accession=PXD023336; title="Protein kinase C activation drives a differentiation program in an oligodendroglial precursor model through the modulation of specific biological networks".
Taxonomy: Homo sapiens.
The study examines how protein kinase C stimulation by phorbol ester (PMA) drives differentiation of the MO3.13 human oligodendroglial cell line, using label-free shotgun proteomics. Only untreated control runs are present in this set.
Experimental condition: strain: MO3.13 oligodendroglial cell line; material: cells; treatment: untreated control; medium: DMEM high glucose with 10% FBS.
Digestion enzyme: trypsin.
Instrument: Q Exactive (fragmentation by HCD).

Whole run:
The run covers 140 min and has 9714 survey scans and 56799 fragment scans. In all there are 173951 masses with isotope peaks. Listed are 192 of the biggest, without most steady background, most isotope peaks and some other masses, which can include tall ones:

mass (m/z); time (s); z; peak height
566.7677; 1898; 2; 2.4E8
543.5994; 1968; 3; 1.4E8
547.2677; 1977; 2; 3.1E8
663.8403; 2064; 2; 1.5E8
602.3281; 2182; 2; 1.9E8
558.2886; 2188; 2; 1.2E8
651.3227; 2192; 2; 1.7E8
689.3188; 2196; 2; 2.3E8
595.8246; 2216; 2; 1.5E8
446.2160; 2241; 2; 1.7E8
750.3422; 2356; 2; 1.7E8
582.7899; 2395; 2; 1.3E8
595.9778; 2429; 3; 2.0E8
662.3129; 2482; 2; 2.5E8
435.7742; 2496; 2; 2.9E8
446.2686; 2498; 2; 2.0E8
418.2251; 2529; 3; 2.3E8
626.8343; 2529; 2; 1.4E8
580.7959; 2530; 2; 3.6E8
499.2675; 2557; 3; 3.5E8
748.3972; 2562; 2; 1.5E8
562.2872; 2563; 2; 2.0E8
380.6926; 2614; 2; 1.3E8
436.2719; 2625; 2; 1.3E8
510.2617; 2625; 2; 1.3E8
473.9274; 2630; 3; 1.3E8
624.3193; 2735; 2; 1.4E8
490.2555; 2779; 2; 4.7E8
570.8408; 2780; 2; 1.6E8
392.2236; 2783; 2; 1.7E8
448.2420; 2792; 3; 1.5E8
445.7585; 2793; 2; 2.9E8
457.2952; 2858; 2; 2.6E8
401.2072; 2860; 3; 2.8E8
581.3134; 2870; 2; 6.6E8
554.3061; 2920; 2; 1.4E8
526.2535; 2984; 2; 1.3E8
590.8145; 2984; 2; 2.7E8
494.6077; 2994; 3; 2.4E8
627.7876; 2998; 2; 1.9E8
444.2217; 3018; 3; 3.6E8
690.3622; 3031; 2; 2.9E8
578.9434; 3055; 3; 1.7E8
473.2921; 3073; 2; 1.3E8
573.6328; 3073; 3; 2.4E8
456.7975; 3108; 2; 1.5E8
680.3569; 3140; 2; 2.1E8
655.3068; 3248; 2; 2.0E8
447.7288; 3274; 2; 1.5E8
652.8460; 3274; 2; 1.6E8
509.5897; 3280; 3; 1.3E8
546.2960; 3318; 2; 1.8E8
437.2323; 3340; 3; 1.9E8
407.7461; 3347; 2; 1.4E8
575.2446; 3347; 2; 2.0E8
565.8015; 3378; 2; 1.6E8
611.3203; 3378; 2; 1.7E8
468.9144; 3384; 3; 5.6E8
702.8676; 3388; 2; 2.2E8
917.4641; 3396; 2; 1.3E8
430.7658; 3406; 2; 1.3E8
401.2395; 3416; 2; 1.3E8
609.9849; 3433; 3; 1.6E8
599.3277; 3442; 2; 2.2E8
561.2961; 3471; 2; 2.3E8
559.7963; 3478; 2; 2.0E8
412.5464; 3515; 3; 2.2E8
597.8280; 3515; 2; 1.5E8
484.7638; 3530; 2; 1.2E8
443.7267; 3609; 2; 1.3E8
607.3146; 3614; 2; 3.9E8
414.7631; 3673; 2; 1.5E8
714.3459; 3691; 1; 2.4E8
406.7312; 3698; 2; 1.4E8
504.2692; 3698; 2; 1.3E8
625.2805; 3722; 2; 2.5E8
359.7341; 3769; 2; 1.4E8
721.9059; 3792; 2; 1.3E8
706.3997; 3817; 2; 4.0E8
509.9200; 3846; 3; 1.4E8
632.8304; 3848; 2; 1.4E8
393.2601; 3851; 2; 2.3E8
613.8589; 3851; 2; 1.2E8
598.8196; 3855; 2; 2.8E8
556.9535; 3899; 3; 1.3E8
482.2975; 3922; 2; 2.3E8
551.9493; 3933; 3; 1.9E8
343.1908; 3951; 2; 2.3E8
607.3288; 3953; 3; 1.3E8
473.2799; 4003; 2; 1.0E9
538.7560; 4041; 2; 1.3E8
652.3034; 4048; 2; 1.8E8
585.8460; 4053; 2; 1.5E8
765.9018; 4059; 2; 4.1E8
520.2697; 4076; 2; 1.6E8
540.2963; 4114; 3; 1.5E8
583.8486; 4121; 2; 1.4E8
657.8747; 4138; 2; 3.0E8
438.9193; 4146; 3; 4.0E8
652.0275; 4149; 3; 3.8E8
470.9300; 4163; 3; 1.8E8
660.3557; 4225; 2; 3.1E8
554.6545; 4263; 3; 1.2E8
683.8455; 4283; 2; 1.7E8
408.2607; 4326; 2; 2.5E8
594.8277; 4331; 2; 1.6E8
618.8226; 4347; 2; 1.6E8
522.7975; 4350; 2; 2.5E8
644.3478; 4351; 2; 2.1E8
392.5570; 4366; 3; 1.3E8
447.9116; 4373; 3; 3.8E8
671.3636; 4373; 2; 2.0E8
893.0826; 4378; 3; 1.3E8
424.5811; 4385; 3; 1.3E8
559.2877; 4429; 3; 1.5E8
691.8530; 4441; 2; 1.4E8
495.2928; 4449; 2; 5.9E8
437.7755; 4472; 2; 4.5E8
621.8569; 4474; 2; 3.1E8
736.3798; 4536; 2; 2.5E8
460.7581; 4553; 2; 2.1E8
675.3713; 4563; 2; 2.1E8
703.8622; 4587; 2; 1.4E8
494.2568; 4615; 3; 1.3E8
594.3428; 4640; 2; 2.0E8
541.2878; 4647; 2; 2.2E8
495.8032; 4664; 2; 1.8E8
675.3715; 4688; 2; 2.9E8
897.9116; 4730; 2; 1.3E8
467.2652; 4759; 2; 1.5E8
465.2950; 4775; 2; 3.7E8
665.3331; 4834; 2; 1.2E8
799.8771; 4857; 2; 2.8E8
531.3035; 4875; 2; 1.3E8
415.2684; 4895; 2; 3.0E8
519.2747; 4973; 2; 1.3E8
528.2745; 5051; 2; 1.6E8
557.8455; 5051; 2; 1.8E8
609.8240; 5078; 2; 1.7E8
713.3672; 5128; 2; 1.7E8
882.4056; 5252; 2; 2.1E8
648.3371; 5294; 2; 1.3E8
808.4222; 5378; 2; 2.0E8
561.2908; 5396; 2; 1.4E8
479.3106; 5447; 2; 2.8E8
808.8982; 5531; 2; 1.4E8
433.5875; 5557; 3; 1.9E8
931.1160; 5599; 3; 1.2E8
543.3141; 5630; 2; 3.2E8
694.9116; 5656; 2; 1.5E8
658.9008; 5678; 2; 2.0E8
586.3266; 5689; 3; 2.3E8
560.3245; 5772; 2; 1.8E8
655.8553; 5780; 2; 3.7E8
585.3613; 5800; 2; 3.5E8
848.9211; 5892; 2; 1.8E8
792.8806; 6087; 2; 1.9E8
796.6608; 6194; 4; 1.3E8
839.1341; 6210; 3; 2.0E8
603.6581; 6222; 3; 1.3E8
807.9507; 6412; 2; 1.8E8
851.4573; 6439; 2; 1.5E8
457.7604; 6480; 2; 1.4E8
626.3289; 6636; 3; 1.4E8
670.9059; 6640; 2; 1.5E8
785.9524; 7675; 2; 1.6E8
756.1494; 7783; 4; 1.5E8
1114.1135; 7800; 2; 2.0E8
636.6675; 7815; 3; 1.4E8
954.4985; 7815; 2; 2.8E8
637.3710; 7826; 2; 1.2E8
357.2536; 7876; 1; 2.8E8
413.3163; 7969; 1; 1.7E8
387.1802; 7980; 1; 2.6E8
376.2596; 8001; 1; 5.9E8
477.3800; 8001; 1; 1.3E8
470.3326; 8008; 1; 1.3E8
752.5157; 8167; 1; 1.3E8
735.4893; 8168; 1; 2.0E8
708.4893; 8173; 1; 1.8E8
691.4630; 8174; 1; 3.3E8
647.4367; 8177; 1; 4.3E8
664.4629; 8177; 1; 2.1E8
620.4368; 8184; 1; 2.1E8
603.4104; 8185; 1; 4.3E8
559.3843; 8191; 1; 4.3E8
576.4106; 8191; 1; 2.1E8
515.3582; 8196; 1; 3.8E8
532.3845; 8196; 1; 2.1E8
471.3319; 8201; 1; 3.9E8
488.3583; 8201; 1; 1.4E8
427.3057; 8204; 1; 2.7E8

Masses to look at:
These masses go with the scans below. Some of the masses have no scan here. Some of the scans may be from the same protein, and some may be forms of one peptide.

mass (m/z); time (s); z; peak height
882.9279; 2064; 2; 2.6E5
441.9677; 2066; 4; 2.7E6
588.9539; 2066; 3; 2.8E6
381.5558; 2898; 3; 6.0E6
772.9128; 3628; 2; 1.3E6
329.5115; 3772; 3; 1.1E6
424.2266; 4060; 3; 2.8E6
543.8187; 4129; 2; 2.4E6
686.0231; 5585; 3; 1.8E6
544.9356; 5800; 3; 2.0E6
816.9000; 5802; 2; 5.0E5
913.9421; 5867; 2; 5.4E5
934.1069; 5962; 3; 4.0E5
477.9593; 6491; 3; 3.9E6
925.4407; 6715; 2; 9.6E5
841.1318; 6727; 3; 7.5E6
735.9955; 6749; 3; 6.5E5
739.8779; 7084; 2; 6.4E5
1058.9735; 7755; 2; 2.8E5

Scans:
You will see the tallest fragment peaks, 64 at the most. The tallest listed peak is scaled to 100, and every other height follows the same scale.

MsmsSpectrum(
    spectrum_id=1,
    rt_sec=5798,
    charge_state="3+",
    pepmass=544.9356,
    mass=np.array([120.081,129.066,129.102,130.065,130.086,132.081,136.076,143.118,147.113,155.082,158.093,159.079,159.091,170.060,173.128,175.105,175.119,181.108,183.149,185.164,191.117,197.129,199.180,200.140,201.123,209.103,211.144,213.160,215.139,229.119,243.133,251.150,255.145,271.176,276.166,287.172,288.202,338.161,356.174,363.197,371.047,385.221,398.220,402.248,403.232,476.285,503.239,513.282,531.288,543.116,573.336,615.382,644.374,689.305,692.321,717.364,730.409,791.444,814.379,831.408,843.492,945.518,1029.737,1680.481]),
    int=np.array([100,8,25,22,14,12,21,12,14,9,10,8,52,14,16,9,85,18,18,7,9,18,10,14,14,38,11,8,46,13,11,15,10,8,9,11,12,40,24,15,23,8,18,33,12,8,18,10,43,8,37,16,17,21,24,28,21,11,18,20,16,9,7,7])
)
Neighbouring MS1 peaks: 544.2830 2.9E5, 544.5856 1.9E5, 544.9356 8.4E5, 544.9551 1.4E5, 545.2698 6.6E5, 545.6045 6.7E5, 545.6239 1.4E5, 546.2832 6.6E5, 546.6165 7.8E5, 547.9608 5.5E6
Ions assigned: 120.081 (imm. F), 175.119 (y(1)), 159.091 (imm. W), 531.288 (y(4)), 338.161 (b(3)-H2O), 209.103 (b(2)), 402.248 (y(3)), 717.364 (y(5)), 356.174 (b(3)), 689.305 (b(6)), 831.408 (y(6)), 814.379 (y(6)-NH3), 181.108 (a(2)), 503.239 (b(4)), 288.202 (y(2)), 158.093 (y(1)-NH3), 513.282 (y(4)-H2O), 385.221 (y(3)-NH3), 271.176 (y(2)-NH3)
Sequence: HAFFEGLNWENIR
Confidence in the match: 99%
From: Serine/threonine-protein kinase MRCK beta (CDC42BPB, Q9Y5S2)

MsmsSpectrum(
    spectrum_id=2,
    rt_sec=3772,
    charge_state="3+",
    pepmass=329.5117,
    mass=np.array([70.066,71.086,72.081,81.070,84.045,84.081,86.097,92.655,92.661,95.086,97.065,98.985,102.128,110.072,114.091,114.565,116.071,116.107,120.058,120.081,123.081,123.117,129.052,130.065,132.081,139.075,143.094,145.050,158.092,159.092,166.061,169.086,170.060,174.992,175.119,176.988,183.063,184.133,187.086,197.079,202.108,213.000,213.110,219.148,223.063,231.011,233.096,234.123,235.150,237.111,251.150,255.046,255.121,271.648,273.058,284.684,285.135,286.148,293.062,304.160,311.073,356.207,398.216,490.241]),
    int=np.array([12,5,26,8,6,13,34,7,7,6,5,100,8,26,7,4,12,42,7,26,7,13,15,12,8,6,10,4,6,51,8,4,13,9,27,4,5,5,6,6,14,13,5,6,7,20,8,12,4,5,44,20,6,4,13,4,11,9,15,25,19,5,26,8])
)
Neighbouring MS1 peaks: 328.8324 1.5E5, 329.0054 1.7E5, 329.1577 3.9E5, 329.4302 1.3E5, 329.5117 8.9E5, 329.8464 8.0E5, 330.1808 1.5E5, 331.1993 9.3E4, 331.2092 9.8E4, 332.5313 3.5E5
Ions assigned: 159.092 (imm. W), 251.150 (b(2)), 86.097 (imm. L/I), 175.119 (y(1)), 398.216 (b(3)), 120.081 (imm. F), 72.081 (imm. V), 110.072 (imm. H), 304.160 (y(2)), 286.148 (y(2)-H2O), 490.241 (y(3)), 84.045 (imm. E-H2O), 158.092 (y(1)-NH3), 237.111 (y(3)-NH3^2+)
Sequence: LHFVWER
Confidence in the match: 99%
From: Alpha-1,6-mannosyl-glycoprotein 2-beta-N-acetylglucosaminyltransferase (MGAT2, Q10469)

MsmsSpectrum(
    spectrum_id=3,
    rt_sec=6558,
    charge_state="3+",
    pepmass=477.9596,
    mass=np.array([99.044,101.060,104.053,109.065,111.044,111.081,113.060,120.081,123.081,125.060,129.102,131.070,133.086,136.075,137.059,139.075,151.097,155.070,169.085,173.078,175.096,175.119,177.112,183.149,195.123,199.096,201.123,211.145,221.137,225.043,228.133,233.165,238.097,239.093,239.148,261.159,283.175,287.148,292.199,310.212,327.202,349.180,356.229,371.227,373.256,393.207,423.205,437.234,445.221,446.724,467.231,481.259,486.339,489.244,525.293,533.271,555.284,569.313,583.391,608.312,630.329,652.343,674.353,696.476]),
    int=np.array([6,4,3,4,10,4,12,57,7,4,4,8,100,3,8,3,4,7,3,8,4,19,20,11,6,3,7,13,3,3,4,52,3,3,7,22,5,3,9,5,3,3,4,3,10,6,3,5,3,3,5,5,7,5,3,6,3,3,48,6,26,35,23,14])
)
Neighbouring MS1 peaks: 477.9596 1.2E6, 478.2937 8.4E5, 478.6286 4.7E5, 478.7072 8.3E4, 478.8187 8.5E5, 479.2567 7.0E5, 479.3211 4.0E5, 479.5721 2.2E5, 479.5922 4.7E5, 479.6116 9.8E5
Ions assigned: 120.081 (imm. F), 583.391 (b(5)), 175.119 (y(1)), 696.476 (b(6)), 292.199 (b(5)^2+), 486.339 (b(4)), 129.102 (b(2)^2+), 327.202 (TKP internal)
Sequence: KKTKPIIFVSDR
Confidence in the match: 70%
From: Calpain-3 (CAPN3, P20807), if the peptide is right

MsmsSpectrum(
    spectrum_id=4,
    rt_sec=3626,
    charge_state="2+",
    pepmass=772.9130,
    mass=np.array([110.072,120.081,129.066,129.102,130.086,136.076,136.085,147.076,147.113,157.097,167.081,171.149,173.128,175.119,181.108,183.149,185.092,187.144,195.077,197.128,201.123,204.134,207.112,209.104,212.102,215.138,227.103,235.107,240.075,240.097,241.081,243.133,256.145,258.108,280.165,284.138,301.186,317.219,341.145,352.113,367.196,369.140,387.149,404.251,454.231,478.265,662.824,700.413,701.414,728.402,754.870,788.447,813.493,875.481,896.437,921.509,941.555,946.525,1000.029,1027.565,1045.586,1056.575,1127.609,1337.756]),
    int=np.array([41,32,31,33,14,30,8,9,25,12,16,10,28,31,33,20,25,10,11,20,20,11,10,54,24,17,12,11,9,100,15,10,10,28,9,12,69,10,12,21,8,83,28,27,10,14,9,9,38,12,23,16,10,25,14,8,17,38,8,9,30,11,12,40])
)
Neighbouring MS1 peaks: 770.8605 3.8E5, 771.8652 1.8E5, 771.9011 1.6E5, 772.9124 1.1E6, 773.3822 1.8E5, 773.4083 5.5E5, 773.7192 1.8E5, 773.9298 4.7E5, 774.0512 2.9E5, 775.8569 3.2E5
Ions assigned: 240.097 (b(2)-H2O), 369.140 (b(3)-H2O), 701.414 (y(7)), 946.525 (y(10)), 129.102 (y(1)-H2O), 1045.586 (y(11)), 258.108 (b(2)), 387.149 (b(3)), 404.251 (y(4)), 875.481 (y(9)), 147.113 (y(1)), 788.447 (y(8)), 241.081 (b(2)-NH3), 130.086 (y(1)-NH3), 317.219 (y(3)), 1027.565 (y(11)-H2O)
Sequence: EQEIVASSPSLSGLK
Confidence in the match: 99%
From: DNA primase large subunit (PRIM2, P49643)
Another precursor seems to contribute: HAPLADQILAGNAVR/2 at m/z 773.43, with 175.119 (y(1)), 209.104 (b(2)), 700.413 (y(7)), 813.493 (y(8)), 941.555 (y(9)), 1056.575 (y(10)), 1127.609 (y(11)), 1337.756 (y(13))

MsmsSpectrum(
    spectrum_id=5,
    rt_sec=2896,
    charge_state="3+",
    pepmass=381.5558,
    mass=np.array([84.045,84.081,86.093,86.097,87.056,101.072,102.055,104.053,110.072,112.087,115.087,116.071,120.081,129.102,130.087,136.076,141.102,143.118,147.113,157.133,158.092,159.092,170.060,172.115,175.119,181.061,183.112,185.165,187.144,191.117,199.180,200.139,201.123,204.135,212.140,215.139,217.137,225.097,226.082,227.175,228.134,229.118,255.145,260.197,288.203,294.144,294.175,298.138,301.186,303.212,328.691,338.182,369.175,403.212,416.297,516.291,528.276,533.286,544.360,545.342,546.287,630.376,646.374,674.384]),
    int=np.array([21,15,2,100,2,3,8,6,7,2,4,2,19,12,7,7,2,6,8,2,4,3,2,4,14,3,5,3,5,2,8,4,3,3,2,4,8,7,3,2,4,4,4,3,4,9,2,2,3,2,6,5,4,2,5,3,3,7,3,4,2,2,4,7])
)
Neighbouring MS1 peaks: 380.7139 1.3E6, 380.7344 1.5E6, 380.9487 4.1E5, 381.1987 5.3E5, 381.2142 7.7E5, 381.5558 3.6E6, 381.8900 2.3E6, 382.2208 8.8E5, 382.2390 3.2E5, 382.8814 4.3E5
Ions assigned: 86.097 (imm. L/I), 84.045 (imm. E-H2O), 84.081 (imm. K-NH3), 129.102 (y(1)-H2O), 102.055 (imm. E), 147.113 (y(1)), 225.097 (b(2)-H2O), 130.087 (y(1)-NH3), 674.384 (y(5)), 328.691 (y(5)-H2O^2+), 416.297 (y(3)), 338.182 (b(3)-H2O), 200.139 (y(3)-NH3^2+), 545.342 (y(4)), 528.276 (EELR internal), 226.082 (b(2)-NH3), 101.072 (a(1)), 303.212 (y(2)), 112.087 (imm. R-NH3), 87.056 (imm. N)
Sequence: QNLIEELRK
Confidence in the match: 80%

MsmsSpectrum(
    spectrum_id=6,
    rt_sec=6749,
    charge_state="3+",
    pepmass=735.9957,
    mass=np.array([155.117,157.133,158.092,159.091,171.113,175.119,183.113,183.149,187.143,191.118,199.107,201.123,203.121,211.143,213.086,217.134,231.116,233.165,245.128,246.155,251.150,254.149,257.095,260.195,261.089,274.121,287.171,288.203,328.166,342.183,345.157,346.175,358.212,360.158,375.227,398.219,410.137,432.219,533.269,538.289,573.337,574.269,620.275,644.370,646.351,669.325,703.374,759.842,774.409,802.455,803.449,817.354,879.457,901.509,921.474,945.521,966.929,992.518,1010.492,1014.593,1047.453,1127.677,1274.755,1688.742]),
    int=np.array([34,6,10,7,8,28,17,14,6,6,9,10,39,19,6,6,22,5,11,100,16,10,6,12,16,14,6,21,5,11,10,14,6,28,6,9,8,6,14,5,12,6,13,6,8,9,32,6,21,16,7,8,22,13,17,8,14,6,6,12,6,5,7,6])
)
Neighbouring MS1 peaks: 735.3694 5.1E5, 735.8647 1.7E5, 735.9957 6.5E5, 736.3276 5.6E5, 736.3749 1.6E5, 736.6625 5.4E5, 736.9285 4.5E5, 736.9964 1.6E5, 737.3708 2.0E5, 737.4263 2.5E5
Ions assigned: 246.155 (y(2)), 703.374 (y(7)), 175.119 (y(1)), 774.409 (y(8)), 921.474 (y(9)), 274.121 (b(2)), 533.269 (y(5)), 966.929 (y(18)^2+), 345.157 (b(3)), 158.092 (y(1)-NH3), 646.351 (y(6)), 817.354 (y(15)^2+), 992.518 (y(10)), 432.219 (y(4))
Sequence: IC(+57.02)ALDDNVC(+57.02)MAFAGLTADAR plus a sodium ion in place of a proton (+21.982 Da), site not determined
Confidence in the match: 90%
From: Proteasome subunit alpha type-7 (PSMA7, O14818)

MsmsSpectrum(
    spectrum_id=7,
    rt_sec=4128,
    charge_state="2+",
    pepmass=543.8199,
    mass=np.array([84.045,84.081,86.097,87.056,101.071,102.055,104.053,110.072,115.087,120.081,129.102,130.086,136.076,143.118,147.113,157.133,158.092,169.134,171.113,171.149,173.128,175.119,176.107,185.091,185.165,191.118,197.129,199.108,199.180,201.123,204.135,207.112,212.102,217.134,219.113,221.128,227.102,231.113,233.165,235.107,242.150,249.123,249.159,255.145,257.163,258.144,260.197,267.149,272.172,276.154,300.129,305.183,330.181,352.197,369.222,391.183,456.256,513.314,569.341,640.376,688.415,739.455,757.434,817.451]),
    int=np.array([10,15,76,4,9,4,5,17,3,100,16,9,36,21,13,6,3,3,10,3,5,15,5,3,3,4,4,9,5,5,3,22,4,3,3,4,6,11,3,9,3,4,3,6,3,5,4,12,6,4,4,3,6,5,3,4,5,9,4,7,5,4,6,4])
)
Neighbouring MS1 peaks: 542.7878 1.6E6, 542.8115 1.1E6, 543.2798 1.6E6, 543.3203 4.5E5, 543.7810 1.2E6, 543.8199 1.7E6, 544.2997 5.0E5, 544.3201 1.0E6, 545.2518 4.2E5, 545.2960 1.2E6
Ions assigned: 120.081 (imm. F), 86.097 (imm. L/I), 143.118 (VA-CO internal), 175.119 (y(1)), 231.113 (b(2)-H2O), 171.113 (VA internal), 640.376 (y(6)), 272.172 (y(2)), 330.181 (b(3)-H2O), 255.145 (y(2)-NH3), 352.197 (y(3)-NH3), 201.123 (TV internal), 456.256 (y(4)), 173.128 (TV-CO internal), 739.455 (y(7)), 221.128 (a(2)), 249.123 (b(2)), 569.341 (y(5)), 185.091 (SP internal), 369.222 (y(3)), 158.092 (y(1)-NH3)
Sequence: FTVVAISPPR
Confidence in the match: 99%
From: Alpha-1,6-mannosyl-glycoprotein 2-beta-N-acetylglucosaminyltransferase (MGAT2, Q10469)

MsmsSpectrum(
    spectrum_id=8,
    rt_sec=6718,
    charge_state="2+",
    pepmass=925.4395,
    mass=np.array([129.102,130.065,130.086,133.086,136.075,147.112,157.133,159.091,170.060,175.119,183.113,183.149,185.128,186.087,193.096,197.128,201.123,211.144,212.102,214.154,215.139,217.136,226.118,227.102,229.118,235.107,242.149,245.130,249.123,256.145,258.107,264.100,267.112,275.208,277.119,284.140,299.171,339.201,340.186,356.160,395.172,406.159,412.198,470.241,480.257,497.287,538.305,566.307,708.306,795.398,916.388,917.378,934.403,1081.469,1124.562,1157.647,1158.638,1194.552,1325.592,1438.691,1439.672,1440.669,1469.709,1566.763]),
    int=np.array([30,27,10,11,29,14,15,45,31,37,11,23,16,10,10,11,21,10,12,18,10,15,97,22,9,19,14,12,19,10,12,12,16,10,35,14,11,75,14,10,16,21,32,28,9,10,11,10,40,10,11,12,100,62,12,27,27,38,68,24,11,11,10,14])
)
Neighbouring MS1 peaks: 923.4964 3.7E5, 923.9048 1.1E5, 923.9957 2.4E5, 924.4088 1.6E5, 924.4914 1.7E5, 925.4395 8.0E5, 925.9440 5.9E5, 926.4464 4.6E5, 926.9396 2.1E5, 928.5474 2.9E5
Ions assigned: 934.403 (y(8)), 339.201 (PQI internal), 1325.592 (y(11)), 1081.469 (y(9)), 159.091 (imm. W), 708.306 (y(6)), 1194.552 (y(10)), 175.119 (y(1)), 412.198 (b(3)), 470.241 (PQIM internal), 1438.691 (y(12)), 395.172 (b(3)-NH3), 284.140 (b(2)), 1566.763 (y(13)), 917.378 (y(8)-NH3), 1124.562 (b(9)-H2O), 916.388 (y(8)-H2O), 256.145 (a(2))
Sequence: WPQIMIFPEGTC(+57.02)TNR
Confidence in the match: 99%
From: Lysophosphatidylcholine acyltransferase 1 (LPCAT1, Q8NF37)

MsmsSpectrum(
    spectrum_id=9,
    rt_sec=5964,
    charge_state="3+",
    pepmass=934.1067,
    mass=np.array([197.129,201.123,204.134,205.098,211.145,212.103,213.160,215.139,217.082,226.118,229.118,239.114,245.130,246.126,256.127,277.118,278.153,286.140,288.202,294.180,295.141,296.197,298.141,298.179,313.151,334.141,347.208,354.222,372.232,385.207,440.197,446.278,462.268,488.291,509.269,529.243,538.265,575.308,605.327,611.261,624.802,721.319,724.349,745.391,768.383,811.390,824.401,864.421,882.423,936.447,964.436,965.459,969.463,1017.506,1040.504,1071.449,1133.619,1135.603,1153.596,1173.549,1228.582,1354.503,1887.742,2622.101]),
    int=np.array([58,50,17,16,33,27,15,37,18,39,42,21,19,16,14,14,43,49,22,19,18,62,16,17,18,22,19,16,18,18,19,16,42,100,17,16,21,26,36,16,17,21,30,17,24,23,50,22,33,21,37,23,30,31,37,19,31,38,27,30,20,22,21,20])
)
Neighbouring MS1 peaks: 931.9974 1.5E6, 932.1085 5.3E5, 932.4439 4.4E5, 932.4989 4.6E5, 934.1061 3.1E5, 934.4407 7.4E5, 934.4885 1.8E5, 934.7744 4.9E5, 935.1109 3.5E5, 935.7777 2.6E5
Ions assigned: 462.268 (y(4)), 1040.504 (y(10)), 882.423 (y(8)), 969.463 (y(9)), 724.349 (y(6)), 1153.596 (y(11)), 811.390 (y(7)), 864.421 (y(8)-H2O), 529.243 (b(5)), 246.126 (a(2))
Sequence: WSPTGPATSN(+0.98)PNSSIM(+15.99)LASASFDSTVR with an M+2 precursor
Confidence in the match: 40%
Next best: WSPTGPATSNPN(+0.98)SSIM(+15.99)LASASFDSTVR with an M+2 precursor (40%); WSPTGPATSNPNSSIM(+15.99)LASASFDSTVR with an M+3 precursor (5%)
Either deamidation, or the instrument picked a heavier isotope.
From: F-box-like/WD repeat-containing protein TBL1Y (TBL1Y, Q9BQ87)

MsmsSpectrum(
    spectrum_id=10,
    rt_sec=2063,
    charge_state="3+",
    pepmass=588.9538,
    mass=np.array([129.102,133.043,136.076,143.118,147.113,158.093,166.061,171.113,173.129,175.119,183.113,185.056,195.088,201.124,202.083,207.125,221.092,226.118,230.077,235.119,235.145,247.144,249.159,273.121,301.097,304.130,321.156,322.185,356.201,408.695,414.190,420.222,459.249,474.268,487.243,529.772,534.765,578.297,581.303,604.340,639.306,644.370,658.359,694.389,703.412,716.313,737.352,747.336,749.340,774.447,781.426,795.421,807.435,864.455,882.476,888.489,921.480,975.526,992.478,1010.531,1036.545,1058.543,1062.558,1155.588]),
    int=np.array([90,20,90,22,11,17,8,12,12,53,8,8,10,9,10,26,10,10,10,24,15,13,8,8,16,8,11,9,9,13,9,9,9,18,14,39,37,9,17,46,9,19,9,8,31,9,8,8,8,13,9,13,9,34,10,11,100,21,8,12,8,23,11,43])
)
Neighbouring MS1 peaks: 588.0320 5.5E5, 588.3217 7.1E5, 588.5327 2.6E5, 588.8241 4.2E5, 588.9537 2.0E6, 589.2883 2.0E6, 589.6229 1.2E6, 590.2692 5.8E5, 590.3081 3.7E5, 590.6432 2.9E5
Ions assigned: 921.480 (y(9)), 136.076 (imm. Y), 175.119 (y(1)), 1155.588 (y(11)), 529.772 (y(10)^2+), 864.455 (y(8)), 1058.543 (y(10)), 133.043 (imm. C(cam)), 644.370 (y(6)), 474.268 (y(4)), 158.093 (y(1)-NH3), 807.435 (y(7)), 578.297 (y(11)^2+), 737.352 (y(14)^2+)
Sequence: KYGTC(+57.02)PHGGYGLGLER
Confidence in the match: 99%
From: Asparagine--tRNA ligase, cytoplasmic (NARS1, O43776)

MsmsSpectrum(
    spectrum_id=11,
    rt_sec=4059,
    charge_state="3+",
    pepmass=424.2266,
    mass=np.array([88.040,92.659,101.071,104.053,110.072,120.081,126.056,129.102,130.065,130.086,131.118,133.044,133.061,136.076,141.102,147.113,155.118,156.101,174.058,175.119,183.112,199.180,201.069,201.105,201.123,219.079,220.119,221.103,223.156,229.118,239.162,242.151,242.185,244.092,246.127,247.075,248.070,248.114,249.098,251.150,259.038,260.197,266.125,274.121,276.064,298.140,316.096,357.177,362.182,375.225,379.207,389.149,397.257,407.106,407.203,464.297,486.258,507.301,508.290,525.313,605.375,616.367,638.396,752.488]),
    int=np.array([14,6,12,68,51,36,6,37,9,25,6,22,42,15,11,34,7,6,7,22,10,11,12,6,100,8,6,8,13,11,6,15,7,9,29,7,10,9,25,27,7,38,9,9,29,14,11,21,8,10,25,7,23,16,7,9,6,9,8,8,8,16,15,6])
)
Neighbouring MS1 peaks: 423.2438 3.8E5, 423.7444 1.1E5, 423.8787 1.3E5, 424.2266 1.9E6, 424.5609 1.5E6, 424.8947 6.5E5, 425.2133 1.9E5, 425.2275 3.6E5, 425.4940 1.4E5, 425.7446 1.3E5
Ions assigned: 104.053 (imm. M), 110.072 (imm. H), 260.197 (y(2)), 129.102 (y(1)-H2O), 147.113 (y(1)), 379.207 (LQH internal), 130.086 (y(1)-NH3), 397.257 (y(3)), 133.044 (imm. C(cam)), 407.106 (b(3)), 638.396 (y(5)), 88.040 (imm. D), 101.071 (imm. Q), 507.301 (y(4)-H2O), 508.290 (y(4)-NH3), 219.079 (a(2)), 525.313 (y(4)), 242.185 (y(2)-H2O), 247.075 (b(2)), 389.149 (DC(+57.02)L internal)
Sequence: MDC(+57.02)LLLQHLK
Confidence in the match: 99%
From: Actin-related protein 8 (ACTR8, Q9H981)

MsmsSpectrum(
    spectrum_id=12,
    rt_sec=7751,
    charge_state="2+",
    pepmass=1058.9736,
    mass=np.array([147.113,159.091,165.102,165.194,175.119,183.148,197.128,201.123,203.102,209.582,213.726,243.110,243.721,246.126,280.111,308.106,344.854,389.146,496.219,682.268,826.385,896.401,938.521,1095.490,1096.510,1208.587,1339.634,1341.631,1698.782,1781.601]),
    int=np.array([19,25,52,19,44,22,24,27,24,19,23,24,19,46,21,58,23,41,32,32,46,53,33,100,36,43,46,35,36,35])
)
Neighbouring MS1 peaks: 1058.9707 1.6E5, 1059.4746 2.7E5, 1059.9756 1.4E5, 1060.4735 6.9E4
Ions assigned: 1095.490 (y(9)), 308.106 (b(2)), 896.401 (y(7)), 1339.634 (y(11)), 175.119 (y(1)), 1208.587 (y(10)), 389.146 (C(+57.02)ID internal), 159.091 (imm. W), 243.110 (NGA internal), 280.111 (a(2))
Sequence: FC(+57.02)IDNGAMIAQAGWEMFR
Confidence in the match: 90%
From: tRNA N6-adenosine threonylcarbamoyltransferase (OSGEP, Q9NPF4)

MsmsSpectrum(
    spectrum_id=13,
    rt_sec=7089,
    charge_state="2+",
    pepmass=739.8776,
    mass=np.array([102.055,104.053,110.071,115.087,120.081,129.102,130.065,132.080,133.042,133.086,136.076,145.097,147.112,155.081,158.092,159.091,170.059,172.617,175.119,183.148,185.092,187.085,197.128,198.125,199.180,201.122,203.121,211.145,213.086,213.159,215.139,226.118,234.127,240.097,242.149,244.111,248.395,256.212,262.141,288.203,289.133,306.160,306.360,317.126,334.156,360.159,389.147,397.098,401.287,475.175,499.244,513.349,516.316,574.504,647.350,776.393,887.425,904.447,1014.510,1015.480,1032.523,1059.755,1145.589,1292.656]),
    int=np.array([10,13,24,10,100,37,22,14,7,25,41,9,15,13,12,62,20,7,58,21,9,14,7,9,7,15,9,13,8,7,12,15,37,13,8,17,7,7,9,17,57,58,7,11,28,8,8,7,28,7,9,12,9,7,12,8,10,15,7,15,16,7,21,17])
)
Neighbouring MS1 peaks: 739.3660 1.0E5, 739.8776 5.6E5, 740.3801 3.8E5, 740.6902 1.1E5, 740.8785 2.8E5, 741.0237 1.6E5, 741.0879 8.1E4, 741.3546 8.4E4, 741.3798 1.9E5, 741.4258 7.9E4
Ions assigned: 120.081 (imm. F), 159.091 (imm. W), 175.119 (y(1)), 306.160 (a(2)), 334.156 (b(2)), 401.287 (y(3)), 1145.589 (y(9)), 1292.656 (y(10)), 288.203 (y(2)), 1032.523 (y(8)), 904.447 (y(7)), 1015.480 (y(8)-NH3), 104.053 (imm. M), 647.350 (y(5)), 158.092 (y(1)-NH3), 887.425 (y(7)-NH3), 102.055 (imm. E), 516.316 (y(4)), 389.147 (QEM internal), 360.159 (MDL internal), 242.149 (IQ internal), 776.393 (y(6)), 1014.510 (y(8)-H2O)
Sequence: WFIQQEMDLLR
Confidence in the match: 99%
From: DNA primase large subunit (PRIM2, P49643)

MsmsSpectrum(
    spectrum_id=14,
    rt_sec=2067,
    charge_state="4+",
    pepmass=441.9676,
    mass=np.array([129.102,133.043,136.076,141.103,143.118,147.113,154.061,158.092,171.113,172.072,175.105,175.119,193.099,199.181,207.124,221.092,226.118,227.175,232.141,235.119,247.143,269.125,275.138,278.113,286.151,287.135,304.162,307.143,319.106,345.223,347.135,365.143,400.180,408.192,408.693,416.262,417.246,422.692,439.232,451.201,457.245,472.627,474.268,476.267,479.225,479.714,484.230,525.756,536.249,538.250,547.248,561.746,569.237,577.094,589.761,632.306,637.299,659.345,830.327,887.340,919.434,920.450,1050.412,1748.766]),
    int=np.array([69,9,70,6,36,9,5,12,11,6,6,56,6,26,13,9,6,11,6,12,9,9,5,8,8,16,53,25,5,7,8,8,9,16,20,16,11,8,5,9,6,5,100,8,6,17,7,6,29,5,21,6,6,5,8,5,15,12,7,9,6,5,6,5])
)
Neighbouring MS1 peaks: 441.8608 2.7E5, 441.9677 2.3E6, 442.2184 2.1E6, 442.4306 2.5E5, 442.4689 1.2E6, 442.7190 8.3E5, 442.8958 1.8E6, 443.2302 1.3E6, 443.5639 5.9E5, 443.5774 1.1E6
Ions assigned: 474.268 (y(4)), 136.076 (imm. Y), 175.119 (y(1)), 304.162 (y(2)), 143.118 (GL-CO internal), 479.714 (b(9)^2+), 287.135 (y(2)-NH3), 637.299 (b(12)-H2O^2+), 207.124 (PH-CO internal), 158.092 (y(1)-NH3), 235.119 (PH internal), 417.246 (y(3)), 171.113 (GL internal), 221.092 (YG internal), 451.201 (b(8)^2+), 133.043 (imm. C(cam)), 278.113 (GGY internal), 286.151 (y(2)-H2O), 422.692 (b(7)^2+), 589.761 (b(11)^2+), 193.099 (YG-CO internal), 457.245 (y(4)-NH3), 319.106 (GTC(+57.02) internal), 275.138 (b(2)-NH3)
Sequence: KYGTC(+57.02)PHGGYGLGLER
Confidence in the match: 99%
From: Asparagine--tRNA ligase, cytoplasmic (NARS1, O43776)

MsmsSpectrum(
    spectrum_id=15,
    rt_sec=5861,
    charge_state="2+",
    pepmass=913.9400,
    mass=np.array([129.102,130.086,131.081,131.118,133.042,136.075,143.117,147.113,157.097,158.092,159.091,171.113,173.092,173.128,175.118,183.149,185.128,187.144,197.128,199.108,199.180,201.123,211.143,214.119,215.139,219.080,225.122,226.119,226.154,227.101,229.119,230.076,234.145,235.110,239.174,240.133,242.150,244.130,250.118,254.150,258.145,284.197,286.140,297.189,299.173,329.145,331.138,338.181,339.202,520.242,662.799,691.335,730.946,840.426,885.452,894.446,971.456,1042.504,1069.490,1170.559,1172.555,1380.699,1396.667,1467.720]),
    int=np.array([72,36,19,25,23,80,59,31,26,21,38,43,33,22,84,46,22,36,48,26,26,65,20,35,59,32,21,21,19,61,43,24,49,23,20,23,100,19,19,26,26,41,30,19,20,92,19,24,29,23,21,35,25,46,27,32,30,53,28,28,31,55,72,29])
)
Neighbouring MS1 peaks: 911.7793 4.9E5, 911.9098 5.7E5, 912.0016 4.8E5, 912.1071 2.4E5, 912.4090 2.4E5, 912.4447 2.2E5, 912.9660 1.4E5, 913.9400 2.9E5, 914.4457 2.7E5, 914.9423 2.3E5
Ions assigned: 175.118 (y(1)), 136.075 (imm. Y), 201.123 (a(2)), 1380.699 (y(13)), 1042.504 (y(10)), 840.426 (y(8)), 229.119 (b(2)), 971.456 (y(9)), 339.202 (PLQ internal), 1467.720 (y(14)), 1170.559 (y(11)), 158.092 (y(1)-NH3)
Sequence: EVMSPLQAMSSYTVAGR
Confidence in the match: 99%
From: Neurolysin, mitochondrial (NLN, Q9BYT8)

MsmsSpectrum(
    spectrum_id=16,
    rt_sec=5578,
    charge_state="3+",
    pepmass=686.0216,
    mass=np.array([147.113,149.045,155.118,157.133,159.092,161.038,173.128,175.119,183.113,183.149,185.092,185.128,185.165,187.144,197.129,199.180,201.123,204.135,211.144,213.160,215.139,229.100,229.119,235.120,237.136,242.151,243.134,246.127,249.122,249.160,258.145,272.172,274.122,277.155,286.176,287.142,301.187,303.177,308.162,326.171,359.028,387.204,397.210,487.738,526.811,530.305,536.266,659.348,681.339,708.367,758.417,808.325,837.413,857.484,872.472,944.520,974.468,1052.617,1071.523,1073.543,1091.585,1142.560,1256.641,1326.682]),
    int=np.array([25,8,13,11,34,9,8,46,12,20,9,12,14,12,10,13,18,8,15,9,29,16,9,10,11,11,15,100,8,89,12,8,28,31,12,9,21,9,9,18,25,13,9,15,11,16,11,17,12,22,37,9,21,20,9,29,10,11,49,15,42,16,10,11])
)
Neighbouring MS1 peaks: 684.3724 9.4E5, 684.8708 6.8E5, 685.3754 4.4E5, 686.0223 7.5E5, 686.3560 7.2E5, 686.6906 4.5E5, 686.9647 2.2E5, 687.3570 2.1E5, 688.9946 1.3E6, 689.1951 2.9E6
Ions assigned: 246.127 (a(2)), 1071.523 (y(8)), 175.119 (y(1)), 274.122 (b(2)), 708.367 (y(5)), 837.413 (y(6)), 1142.560 (y(9)), 487.738 (y(7)^2+), 387.204 (b(3)), 286.176 (TLA internal), 1326.682 (y(11)), 536.266 (y(8)^2+), 974.468 (y(7)), 303.177 (y(2))
Sequence: C(+57.02)LLETLALAPHEEYIQR
Confidence in the match: 99%
From: Protein O-mannosyl-transferase TMTC3 (TMTC3, Q6ZXV5)

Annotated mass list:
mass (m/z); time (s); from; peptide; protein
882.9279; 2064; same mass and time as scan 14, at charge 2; KYGTC(+57.02)PHGGYGLGLER; NARS1
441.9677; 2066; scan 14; KYGTC(+57.02)PHGGYGLGLER; NARS1
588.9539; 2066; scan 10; KYGTC(+57.02)PHGGYGLGLER; NARS1
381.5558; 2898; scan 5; QNLIEELRK (uncertain); -
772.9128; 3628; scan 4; EQEIVASSPSLSGLK; PRIM2
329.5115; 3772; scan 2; LHFVWER; MGAT2
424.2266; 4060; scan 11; MDC(+57.02)LLLQHLK; ACTR8
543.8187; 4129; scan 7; FTVVAISPPR; MGAT2
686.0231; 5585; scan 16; C(+57.02)LLETLALAPHEEYIQR; TMTC3
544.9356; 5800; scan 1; HAFFEGLNWENIR; CDC42BPB
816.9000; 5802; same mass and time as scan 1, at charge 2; HAFFEGLNWENIR; CDC42BPB
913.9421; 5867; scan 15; EVMSPLQAMSSYTVAGR; NLN
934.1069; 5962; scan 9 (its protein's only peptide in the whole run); WSPTGPATSN(+0.98)PNSSIM(+15.99)LASASFDSTVR with an M+2 precursor (uncertain); TBL1Y (rests on one peptide)
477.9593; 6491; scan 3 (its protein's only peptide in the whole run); KKTKPIIFVSDR (uncertain); CAPN3, if the peptide is right (rests on one peptide)
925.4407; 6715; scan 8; WPQIMIFPEGTC(+57.02)TNR; LPCAT1
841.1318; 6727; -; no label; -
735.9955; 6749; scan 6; IC(+57.02)ALDDNVC(+57.02)MAFAGLTADAR with a sodium ion in place of a proton (+21.982 Da) (unlocalised); PSMA7
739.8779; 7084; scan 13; WFIQQEMDLLR; PRIM2
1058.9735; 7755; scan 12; FC(+57.02)IDNGAMIAQAGWEMFR; OSGEP

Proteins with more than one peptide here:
- Scans 2 and 7: 2 peptides of Alpha-1,6-mannosyl-glycoprotein 2-beta-N-acetylglucosaminyltransferase (MGAT2, Q10469). These scans cover residues 238-244 and 417-426 of its 447 residues.
- Scans 4 and 13: 2 peptides of DNA primase large subunit (PRIM2, P49643). These scans cover residues 119-129 and 163-177 of its 509 residues.